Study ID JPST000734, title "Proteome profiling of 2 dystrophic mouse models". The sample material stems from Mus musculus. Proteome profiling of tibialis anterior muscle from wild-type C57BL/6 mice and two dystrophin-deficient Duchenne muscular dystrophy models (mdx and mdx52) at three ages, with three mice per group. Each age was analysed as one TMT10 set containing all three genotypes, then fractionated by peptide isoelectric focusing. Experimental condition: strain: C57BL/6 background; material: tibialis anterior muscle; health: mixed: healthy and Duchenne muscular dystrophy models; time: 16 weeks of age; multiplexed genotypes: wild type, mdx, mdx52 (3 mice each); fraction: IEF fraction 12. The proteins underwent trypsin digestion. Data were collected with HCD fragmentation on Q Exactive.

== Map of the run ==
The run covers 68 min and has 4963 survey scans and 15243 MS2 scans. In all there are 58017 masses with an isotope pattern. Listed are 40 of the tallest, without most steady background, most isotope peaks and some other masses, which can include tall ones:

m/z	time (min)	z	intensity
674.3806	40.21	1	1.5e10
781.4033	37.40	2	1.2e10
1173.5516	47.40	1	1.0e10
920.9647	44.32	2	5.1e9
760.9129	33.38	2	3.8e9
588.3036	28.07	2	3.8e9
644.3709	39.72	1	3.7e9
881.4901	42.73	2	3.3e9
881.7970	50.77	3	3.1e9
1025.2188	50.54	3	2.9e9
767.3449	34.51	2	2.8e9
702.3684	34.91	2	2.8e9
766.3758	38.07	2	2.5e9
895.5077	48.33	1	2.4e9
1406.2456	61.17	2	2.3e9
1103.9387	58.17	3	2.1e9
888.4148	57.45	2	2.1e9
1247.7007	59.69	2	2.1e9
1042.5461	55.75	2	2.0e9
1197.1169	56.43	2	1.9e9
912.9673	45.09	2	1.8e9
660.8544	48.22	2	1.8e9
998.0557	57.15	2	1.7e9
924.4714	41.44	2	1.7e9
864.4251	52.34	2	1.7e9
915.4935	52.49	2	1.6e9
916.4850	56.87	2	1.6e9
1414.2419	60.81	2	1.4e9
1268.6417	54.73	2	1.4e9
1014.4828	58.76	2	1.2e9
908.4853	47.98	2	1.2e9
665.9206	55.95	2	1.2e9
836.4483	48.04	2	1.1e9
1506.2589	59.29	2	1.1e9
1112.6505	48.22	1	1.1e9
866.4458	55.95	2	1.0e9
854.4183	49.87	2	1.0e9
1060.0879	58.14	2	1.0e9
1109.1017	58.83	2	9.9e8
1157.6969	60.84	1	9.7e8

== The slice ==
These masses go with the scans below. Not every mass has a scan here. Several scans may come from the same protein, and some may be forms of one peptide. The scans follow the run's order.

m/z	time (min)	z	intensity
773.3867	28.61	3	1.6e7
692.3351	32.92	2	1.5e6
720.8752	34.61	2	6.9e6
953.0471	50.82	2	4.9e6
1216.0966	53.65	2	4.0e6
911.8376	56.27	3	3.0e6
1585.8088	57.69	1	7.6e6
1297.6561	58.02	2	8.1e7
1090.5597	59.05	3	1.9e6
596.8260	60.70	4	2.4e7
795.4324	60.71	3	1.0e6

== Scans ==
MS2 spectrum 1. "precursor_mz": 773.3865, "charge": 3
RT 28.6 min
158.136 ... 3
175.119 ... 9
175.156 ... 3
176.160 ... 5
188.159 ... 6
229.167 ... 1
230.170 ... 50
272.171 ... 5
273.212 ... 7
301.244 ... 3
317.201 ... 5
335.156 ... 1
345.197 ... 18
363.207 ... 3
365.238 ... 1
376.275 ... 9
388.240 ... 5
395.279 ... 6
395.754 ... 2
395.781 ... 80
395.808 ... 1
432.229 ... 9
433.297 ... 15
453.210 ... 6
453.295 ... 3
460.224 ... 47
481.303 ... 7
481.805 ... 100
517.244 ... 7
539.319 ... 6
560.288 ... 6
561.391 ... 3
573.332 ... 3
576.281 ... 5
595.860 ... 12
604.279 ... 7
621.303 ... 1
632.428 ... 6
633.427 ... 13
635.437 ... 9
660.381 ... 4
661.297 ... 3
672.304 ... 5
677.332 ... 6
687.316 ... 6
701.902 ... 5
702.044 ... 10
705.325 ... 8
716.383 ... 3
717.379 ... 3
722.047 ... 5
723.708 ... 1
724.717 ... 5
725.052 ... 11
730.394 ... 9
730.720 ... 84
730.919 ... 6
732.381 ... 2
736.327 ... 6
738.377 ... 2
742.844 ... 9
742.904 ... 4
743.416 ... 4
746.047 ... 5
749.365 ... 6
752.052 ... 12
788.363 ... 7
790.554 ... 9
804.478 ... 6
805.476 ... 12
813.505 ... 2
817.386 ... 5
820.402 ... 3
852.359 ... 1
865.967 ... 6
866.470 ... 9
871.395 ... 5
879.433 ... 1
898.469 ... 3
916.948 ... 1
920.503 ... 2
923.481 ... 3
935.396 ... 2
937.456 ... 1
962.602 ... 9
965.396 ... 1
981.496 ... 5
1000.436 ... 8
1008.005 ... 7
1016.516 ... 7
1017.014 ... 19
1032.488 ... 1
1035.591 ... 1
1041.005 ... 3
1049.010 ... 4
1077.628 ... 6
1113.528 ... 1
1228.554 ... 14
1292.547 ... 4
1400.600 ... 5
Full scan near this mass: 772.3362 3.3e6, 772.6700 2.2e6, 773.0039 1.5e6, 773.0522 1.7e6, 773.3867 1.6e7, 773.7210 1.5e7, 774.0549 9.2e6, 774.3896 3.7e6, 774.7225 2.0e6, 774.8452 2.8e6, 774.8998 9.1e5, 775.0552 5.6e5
Peptide: [TMT6plex]-DDGSTM[Oxidation]M[Oxidation]EIDGDK[TMT6plex]GK[TMT6plex]
How sure: almost certain, 99%
From: Actin-like protein 6A (Actl6a, Q9Z2N8)
Annotated peaks:
481.805 → y5^2+
395.781 → y3^2+
230.170 → whole tag
460.224 → b2
345.197 → b1
433.297 → y2
752.052 → precursor-64^3+
595.860 → y7^2+
790.554 → y3
432.229 → a2
962.602 → y5
376.275 → y1
705.325 → b5
604.279 → b4
788.363 → b6-64
517.244 → b3
687.316 → b5-18
1077.628 → y6
539.319 → y6^2+
677.332 → a5
576.281 → a4
317.201 → a1
1292.547 → b10-64
660.381 → y8^2+
453.295 → y4^2+
935.396 → b7-64
852.359 → b6

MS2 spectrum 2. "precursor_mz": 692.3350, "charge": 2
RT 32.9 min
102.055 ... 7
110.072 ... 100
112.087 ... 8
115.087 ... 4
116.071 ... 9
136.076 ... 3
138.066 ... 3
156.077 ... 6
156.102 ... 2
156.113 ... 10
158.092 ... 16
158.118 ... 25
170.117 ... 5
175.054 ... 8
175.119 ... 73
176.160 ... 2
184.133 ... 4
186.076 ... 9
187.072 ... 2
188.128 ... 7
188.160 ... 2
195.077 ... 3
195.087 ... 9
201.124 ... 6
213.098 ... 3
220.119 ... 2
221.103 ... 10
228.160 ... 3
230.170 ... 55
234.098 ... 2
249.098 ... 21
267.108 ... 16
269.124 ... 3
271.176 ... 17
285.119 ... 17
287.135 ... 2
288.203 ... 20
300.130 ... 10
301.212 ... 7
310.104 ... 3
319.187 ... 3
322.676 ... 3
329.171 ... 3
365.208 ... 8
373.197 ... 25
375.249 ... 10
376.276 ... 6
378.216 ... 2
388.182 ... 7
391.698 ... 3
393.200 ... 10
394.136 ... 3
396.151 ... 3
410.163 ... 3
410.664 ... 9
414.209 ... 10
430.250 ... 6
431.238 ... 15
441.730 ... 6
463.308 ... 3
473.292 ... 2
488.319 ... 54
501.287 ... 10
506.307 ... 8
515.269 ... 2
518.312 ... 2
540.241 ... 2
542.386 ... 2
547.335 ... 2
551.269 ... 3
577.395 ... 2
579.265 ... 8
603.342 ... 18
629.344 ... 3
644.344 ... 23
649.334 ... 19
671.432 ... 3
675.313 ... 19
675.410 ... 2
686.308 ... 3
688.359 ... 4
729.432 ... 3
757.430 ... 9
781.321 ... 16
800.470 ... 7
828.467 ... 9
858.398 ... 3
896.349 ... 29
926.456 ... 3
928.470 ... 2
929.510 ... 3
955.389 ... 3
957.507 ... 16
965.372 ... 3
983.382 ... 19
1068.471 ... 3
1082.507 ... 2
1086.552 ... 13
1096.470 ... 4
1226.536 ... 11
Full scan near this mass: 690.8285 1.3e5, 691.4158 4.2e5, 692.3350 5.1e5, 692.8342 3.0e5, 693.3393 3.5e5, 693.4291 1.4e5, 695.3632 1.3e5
Peptide: [TMT6plex]-M[Dioxidation]GESDDSILR
How sure: highly likely, 90%
From: Small ribosomal subunit protein eS21 (Rps21, Q9CQR2)
Annotated peaks:
175.119 → y1
230.170 → whole tag
488.319 → y4
896.349 → b6
288.203 → y2
983.382 → b7
603.342 → y5
271.176 → y2-17
158.092 → y1-17
781.321 → b5
393.200 → b1
579.265 → b3
112.087 → Imm-R-17
365.208 → a1
102.055 → Imm-E
1096.470 → b8
1068.471 → a8
965.372 → b7-18
955.389 → a7
551.269 → a3

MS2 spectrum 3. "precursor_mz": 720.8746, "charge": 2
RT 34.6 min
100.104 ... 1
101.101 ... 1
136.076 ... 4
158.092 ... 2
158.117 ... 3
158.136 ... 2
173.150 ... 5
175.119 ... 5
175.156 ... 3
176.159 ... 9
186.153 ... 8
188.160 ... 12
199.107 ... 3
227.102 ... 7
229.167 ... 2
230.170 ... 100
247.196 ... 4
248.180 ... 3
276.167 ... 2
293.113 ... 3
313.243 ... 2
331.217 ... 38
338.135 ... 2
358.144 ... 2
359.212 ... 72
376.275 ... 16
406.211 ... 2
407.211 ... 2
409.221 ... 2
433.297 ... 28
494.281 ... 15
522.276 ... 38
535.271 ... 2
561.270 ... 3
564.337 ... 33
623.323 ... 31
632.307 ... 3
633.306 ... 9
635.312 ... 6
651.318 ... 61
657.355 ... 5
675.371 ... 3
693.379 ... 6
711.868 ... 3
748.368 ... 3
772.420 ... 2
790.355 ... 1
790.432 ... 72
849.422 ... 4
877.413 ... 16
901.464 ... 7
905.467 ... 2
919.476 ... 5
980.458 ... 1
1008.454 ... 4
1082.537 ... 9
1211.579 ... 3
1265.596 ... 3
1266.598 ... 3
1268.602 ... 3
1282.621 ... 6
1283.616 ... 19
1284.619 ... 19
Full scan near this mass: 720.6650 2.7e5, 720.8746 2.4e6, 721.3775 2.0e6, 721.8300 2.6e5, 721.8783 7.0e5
Peptide: [TMT6plex]-EYEPEMGK[TMT6plex]
How sure: almost certain, 99%
From: Sarcoplasmic/endoplasmic reticulum calcium ATPase 1 (Atp2a1, Q8R429) (or a close relative)
Annotated peaks:
230.170 → whole tag
359.212 → b1
790.432 → y5
651.318 → b3
522.276 → b2
331.217 → a1
564.337 → y3
623.323 → a3
433.297 → y2
877.413 → b5
376.275 → y1
494.281 → a2
1082.537 → y7
633.306 → b3-18
227.102 → internal-EP
901.464 → y6-18
693.379 → y4
919.476 → y6
849.422 → a5
1008.454 → b6
136.076 → Imm-Y
675.371 → y4-18
199.107 → internal-EP-28
711.868 → precursor-18^2+
748.368 → b4
293.113 → internal-YE
772.420 → y5-18
358.144 → internal-PEM
980.458 → a6

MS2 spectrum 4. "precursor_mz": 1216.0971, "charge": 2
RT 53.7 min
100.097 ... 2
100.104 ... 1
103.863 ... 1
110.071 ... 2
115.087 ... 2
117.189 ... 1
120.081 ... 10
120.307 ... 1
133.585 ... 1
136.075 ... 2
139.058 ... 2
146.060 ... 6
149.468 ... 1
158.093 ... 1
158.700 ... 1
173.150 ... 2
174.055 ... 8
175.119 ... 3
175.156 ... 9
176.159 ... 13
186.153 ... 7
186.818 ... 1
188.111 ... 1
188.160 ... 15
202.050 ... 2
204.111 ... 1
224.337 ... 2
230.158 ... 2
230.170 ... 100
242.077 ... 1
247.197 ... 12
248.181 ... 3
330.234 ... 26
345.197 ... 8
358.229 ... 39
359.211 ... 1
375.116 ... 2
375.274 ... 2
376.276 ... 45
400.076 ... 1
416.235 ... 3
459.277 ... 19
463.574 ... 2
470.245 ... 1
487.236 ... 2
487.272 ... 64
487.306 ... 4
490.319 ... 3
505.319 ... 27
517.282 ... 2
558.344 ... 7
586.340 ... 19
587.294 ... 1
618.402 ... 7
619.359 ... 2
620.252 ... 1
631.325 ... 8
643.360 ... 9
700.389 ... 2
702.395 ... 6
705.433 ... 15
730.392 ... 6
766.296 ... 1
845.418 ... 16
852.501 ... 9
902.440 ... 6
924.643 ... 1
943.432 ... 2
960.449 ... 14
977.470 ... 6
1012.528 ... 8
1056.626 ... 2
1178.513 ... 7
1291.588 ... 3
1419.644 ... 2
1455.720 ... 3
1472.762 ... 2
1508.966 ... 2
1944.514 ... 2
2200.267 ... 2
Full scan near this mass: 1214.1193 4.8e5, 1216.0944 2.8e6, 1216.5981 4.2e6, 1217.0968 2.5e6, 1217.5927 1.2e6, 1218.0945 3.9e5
Peptide: [TMT6plex]-QEVGSDDW[Dioxidation]IQC[Carbamidomethyl]FSIEK[TMT6plex]
How sure: highly likely, 90%
From: Obscurin-like protein 1 (Obsl1, D3YYU8)
Annotated peaks:
230.170 → whole tag
487.272 → b2
376.276 → y1
358.229 → b1
505.319 → y2
330.234 → a1
586.340 → b3
459.277 → a2
845.418 → b6
705.433 → y4
960.449 → b7
120.081 → Imm-F
643.360 → b4
852.501 → y5
1012.528 → y6
558.344 → a3
1178.513 → b8
618.402 → y3
730.392 → b5
702.395 → a5
487.306 → y2-18
1291.588 → b9
1419.644 → b10
375.116 → internal-GSDD
470.245 → b2-17
620.252 → internal-W[Dioxidation]IQC[Carbamidomethyl]

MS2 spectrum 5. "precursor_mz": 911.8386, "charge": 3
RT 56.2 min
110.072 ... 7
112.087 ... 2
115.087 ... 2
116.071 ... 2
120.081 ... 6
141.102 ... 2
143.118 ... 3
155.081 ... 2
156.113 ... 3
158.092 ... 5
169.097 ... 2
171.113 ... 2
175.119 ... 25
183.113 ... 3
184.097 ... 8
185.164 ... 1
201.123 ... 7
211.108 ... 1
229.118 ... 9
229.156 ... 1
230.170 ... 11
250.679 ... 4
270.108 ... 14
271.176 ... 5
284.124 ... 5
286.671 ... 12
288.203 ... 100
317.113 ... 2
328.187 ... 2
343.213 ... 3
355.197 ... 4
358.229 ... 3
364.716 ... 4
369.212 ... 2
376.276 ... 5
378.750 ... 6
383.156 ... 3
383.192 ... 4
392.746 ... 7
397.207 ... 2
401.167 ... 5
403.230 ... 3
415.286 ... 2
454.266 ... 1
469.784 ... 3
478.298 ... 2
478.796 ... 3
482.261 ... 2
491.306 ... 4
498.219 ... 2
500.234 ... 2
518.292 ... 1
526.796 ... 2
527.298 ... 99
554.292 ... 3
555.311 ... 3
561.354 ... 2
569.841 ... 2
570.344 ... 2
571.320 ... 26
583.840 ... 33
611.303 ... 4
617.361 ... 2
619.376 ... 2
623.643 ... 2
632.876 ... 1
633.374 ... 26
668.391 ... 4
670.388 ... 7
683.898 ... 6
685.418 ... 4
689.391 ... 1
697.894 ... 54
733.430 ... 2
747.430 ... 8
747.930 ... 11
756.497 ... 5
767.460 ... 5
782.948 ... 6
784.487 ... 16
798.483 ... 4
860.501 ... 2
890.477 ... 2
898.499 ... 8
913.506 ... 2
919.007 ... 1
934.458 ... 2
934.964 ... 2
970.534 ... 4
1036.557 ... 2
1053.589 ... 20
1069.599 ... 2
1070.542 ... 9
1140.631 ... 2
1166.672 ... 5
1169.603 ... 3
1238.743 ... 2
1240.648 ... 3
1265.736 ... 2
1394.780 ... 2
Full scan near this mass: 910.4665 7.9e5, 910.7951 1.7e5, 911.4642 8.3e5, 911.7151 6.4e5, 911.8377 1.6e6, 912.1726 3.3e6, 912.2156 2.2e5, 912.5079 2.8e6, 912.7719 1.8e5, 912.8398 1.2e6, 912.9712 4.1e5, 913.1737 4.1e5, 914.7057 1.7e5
Peptide: [TMT6plex]-ARDIVPGDIVEVAVGDK[Succinyl]VPADIR
How sure: about even, 60%
Could also be: [TMT6plex]-ARDIVPGDIVEVAVGDK[Succinyl]VPADLR (less likely, 25%)
From: Sarcoplasmic/endoplasmic reticulum calcium ATPase 1 (Atp2a1, Q8R429) (or a close relative)
Annotated peaks for the leading candidate:
288.203 → y2
527.298 → b8^2+
697.894 → b11^2+
583.840 → b9^2+
633.374 → b10^2+
571.320 → y5
175.119 → y1
1053.589 → b8
784.487 → b5
270.108 → internal-PGD
286.671 → b3^2+
747.930 → b12^2+ isotope
230.170 → whole tag
229.118 → internal-DI
1070.542 → y9
898.499 → y7
747.430 → b12^2+
201.123 → internal-DI-28
670.388 → y6
392.746 → b5^2+
782.948 → b13^2+
756.497 → a5
767.460 → b5-17
158.092 → y1-17
401.167 → internal-GDK[Succinyl]
284.124 → internal-PAD
271.176 → y2-17
1166.672 → b9
383.192 → internal-PGDI
685.418 → b4
611.303 → internal-PGDIVE
668.391 → b4-17
143.118 → internal-VA-28
555.311 → b3-17
1240.648 → y11
554.292 → y5-17
469.784 → b7^2+
343.213 → b4^2+
403.230 → y3
1394.780 → b11
397.207 → internal-PADI
328.187 → internal-K[Succinyl]V
482.261 → internal-PGDIV
141.102 → internal-PA-28
112.087 → Imm-R-17
500.234 → internal-VGDK[Succinyl]
155.081 → internal-PG
171.113 → internal-VA
1036.557 → b8-17
169.097 → internal-PA
1265.736 → b10
518.292 → b8-18^2+
229.156 → b2^2+

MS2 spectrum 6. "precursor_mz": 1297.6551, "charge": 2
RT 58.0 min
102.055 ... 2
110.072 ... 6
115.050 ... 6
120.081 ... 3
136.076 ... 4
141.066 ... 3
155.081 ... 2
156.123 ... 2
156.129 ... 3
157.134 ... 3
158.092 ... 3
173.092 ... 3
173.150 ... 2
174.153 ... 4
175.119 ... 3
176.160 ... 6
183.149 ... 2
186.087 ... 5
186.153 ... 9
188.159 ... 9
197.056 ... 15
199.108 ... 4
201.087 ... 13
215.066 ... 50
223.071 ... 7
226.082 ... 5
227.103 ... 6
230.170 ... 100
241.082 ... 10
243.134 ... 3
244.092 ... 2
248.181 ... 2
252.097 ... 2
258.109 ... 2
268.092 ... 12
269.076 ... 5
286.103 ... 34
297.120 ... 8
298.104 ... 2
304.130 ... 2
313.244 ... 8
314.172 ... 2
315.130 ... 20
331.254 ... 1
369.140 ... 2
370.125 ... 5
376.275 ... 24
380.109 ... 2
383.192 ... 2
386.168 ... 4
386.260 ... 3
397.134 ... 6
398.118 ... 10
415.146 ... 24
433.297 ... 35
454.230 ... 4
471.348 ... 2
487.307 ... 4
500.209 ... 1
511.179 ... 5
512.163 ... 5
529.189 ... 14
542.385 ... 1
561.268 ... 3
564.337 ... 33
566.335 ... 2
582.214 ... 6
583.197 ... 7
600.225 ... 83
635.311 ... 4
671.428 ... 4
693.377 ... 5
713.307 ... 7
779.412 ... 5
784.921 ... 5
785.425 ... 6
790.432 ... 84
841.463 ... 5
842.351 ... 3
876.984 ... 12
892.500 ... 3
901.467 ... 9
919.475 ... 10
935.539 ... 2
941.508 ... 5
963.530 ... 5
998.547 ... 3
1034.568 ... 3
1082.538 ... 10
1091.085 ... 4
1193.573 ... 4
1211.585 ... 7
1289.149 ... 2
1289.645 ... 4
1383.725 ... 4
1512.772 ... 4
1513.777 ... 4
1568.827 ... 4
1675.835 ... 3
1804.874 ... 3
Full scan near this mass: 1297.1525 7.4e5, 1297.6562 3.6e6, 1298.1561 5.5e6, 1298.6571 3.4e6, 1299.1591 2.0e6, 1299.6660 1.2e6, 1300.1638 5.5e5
Peptide: [TMT6plex]-NAENAIEALK[Succinyl]EYEPEMGK[TMT6plex]
How sure: less likely, 35%
From: Sarcoplasmic/endoplasmic reticulum calcium ATPase 1 (Atp2a1, Q8R429) (or a close relative), if the peptide is right
Annotated peaks:
230.170 → whole tag
790.432 → y5
433.297 → y2
564.337 → y3
376.275 → y1
315.130 → internal-AEN
1082.538 → y7
919.475 → y6
901.467 → y6-18
297.120 → internal-AEN-18
1211.585 → y8
693.377 → y4
386.168 → internal-AENA
1513.777 → b11 isotope
136.076 → Imm-Y
1383.725 → b10
1512.772 → b11
1193.573 → y8-18
1289.645 → precursor-17^2+ isotope
1804.874 → b13
1675.835 → b12
102.055 → Imm-E
314.172 → internal-AIE
1289.149 → precursor-17^2+

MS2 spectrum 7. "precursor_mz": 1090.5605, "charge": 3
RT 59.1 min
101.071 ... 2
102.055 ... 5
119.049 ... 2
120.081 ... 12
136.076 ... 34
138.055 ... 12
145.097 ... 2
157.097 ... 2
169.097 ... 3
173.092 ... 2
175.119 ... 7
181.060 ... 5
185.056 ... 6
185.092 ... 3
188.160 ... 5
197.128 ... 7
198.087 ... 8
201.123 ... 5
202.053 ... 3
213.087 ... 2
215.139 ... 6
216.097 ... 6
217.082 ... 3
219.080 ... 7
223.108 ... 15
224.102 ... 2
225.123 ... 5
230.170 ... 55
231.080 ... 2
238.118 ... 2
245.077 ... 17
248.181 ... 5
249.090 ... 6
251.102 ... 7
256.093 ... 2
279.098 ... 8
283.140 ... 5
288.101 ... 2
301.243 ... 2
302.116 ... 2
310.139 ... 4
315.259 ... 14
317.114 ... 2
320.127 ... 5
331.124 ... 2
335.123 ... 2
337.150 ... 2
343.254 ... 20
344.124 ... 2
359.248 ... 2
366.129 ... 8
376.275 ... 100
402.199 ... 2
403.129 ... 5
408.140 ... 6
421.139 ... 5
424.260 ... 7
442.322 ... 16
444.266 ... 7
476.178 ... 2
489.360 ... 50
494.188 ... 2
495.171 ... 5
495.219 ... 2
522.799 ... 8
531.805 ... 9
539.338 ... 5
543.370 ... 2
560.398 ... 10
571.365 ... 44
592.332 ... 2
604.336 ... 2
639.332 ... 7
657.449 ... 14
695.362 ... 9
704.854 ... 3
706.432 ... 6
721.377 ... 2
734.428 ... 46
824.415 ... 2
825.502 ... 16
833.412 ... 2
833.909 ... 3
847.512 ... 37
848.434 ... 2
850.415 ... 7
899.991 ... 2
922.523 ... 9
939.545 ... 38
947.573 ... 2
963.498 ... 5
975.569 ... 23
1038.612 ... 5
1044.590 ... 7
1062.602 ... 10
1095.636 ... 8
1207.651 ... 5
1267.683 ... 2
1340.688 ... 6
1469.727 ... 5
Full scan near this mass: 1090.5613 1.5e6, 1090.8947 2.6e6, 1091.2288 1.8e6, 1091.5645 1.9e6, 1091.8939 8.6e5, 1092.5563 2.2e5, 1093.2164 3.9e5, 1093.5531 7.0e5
Peptide: [TMT6plex]-IVEYLQSYDEITAM[Oxidation]TGDGVND[Dehydrated]APALK[TMT6plex]
How sure: highly likely, 90%
From: Sarcoplasmic/endoplasmic reticulum calcium ATPase 1 (Atp2a1, Q8R429)
Annotated peaks:
376.275 → y1
230.170 → whole tag
489.360 → y2
734.428 → b4
571.365 → b3
939.545 → y7
847.512 → b5
136.076 → Imm-Y
975.569 → b6
343.254 → b1
245.077 → internal-DE
442.322 → b2
825.502 → y6
223.108 → internal-SY-28
657.449 → y4
315.259 → a1
560.398 → y3
1062.602 → b7
922.523 → y7-17
366.129 → internal-SYD
198.087 → internal-QS-18
279.098 → internal-YD
1095.636 → y9
197.128 → internal-IT-18
219.080 → internal-AM[Oxidation]
251.102 → internal-SY
1044.590 → b7-18
215.139 → internal-IT
1340.688 → b9
706.432 → a4
249.090 → internal-M[Oxidation]T
216.097 → internal-QS
408.140 → internal-YDE
1469.727 → b10
102.055 → Imm-E
1207.651 → b8-18
495.171 → internal-SYDE
320.127 → internal-TAM[Oxidation]
1038.612 → y8
421.139 → internal-M[Oxidation]TGD
217.082 → internal-DE-28
169.097 → internal-AP
947.573 → a6
1267.683 → y11
302.116 → internal-TAM[Oxidation]-18
173.092 → internal-TA
337.150 → internal-D[Dehydrated]APA
145.097 → internal-TA-28
543.370 → a3
359.248 → y1-17
101.071 → Imm-Q
494.188 → internal-QSYD
231.080 → internal-M[Oxidation]T-18
157.097 → internal-GV
331.124 → internal-TGDG

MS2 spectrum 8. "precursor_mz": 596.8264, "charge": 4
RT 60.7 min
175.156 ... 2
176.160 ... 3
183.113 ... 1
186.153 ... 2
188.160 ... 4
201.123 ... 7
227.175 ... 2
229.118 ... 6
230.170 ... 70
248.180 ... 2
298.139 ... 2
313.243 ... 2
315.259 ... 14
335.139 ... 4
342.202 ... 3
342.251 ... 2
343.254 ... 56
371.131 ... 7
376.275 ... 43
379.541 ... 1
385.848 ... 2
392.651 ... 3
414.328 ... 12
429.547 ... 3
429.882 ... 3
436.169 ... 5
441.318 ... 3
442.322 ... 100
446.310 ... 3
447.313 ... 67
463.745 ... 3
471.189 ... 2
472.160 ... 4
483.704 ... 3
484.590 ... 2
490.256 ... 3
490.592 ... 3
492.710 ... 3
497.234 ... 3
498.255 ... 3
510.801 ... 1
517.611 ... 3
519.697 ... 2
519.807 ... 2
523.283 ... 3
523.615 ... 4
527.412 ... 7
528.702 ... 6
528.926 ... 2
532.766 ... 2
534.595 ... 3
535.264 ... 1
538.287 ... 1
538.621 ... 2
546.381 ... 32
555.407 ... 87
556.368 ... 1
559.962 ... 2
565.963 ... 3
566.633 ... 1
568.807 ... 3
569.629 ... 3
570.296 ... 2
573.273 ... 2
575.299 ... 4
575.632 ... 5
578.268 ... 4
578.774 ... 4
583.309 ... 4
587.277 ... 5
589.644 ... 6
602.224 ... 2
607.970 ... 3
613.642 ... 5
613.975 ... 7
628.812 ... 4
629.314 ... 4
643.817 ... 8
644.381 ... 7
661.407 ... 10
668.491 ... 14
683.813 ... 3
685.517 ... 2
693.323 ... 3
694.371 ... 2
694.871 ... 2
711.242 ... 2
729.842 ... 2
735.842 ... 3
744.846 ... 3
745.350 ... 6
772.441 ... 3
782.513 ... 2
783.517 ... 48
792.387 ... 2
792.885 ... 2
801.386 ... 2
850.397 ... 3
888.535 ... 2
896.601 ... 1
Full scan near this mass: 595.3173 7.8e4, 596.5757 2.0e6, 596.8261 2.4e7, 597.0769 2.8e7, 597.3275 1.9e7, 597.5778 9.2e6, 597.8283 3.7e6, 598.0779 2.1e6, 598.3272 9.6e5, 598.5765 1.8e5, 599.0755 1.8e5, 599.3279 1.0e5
Peptide: [TMT6plex]-LVLLDLSDISC[Carbamidomethyl]VQDVAK[TMT6plex] + a calcium ion in place of two protons (+37.947 Da) (site open)
How sure: highly likely, 90%
From: Dehydrogenase/reductase SDR family member 7C (Dhrs7c, Q8CHS7)
Annotated peaks:
442.322 → b2
555.407 → b3
230.170 → whole tag
447.313 → y2
343.254 → b1
783.517 → b5
376.275 → y1
546.381 → y3
315.259 → a1
668.491 → b4
414.328 → a2
643.817 → y9^2+
201.123 → internal-LS
527.412 → a3
229.118 → internal-LD
587.277 → y8^2+
578.774 → y8-18^2+ isotope
578.268 → y8-18^2+
342.202 → internal-LLD
735.842 → y11-18^2+
744.846 → y11^2+
463.745 → y6^2+
850.397 → y13-17^2+
792.885 → y12-18^2+ isotope
227.175 → internal-LL
801.386 → y12^2+
792.387 → y12-18^2+
896.601 → b6
183.113 → internal-LS-18

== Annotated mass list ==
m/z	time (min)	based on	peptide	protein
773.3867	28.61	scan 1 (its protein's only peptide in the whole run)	[TMT6plex]-DDGSTM[Oxidation]M[Oxidation]EIDGDK[TMT6plex]GK[TMT6plex]	Actl6a (rests on one peptide)
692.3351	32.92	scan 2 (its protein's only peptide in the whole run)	[TMT6plex]-M[Dioxidation]GESDDSILR	Rps21 (rests on one peptide)
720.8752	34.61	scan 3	[TMT6plex]-EYEPEMGK[TMT6plex]	Atp2a1 (or a close relative)
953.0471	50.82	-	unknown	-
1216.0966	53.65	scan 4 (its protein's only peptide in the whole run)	[TMT6plex]-QEVGSDDW[Dioxidation]IQC[Carbamidomethyl]FSIEK[TMT6plex]	Obsl1 (rests on one peptide)
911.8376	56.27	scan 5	[TMT6plex]-ARDIVPGDIVEVAVGDK[Succinyl]VPADIR (I or L uncertain)	Atp2a1 (or a close relative)
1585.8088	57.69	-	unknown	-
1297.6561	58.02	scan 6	[TMT6plex]-NAENAIEALK[Succinyl]EYEPEMGK[TMT6plex] (only a guess)	Atp2a1 (or a close relative), if the peptide is right
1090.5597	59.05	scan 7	[TMT6plex]-IVEYLQSYDEITAM[Oxidation]TGDGVND[Dehydrated]APALK[TMT6plex]	Atp2a1
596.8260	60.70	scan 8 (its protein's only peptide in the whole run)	[TMT6plex]-LVLLDLSDISC[Carbamidomethyl]VQDVAK[TMT6plex] with a calcium ion in place of two protons (+37.947 Da); the site is not settled	Dhrs7c (rests on one peptide)
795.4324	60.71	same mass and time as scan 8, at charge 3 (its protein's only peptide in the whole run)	[TMT6plex]-LVLLDLSDISC[Carbamidomethyl]VQDVAK[TMT6plex], carrying a calcium ion in place of two protons (+37.947 Da) at an undetermined site	Dhrs7c (rests on one peptide)

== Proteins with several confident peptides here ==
- Scans 3, 5 and 7: 3 peptides of Sarcoplasmic/endoplasmic reticulum calcium ATPase 1 (Atp2a1, Q8R429). These scans cover residues 121-128, 142-164 and 687-712 of its 994 residues. 2 of the peptides could also come from a close relative. Scan 6 may belong here too.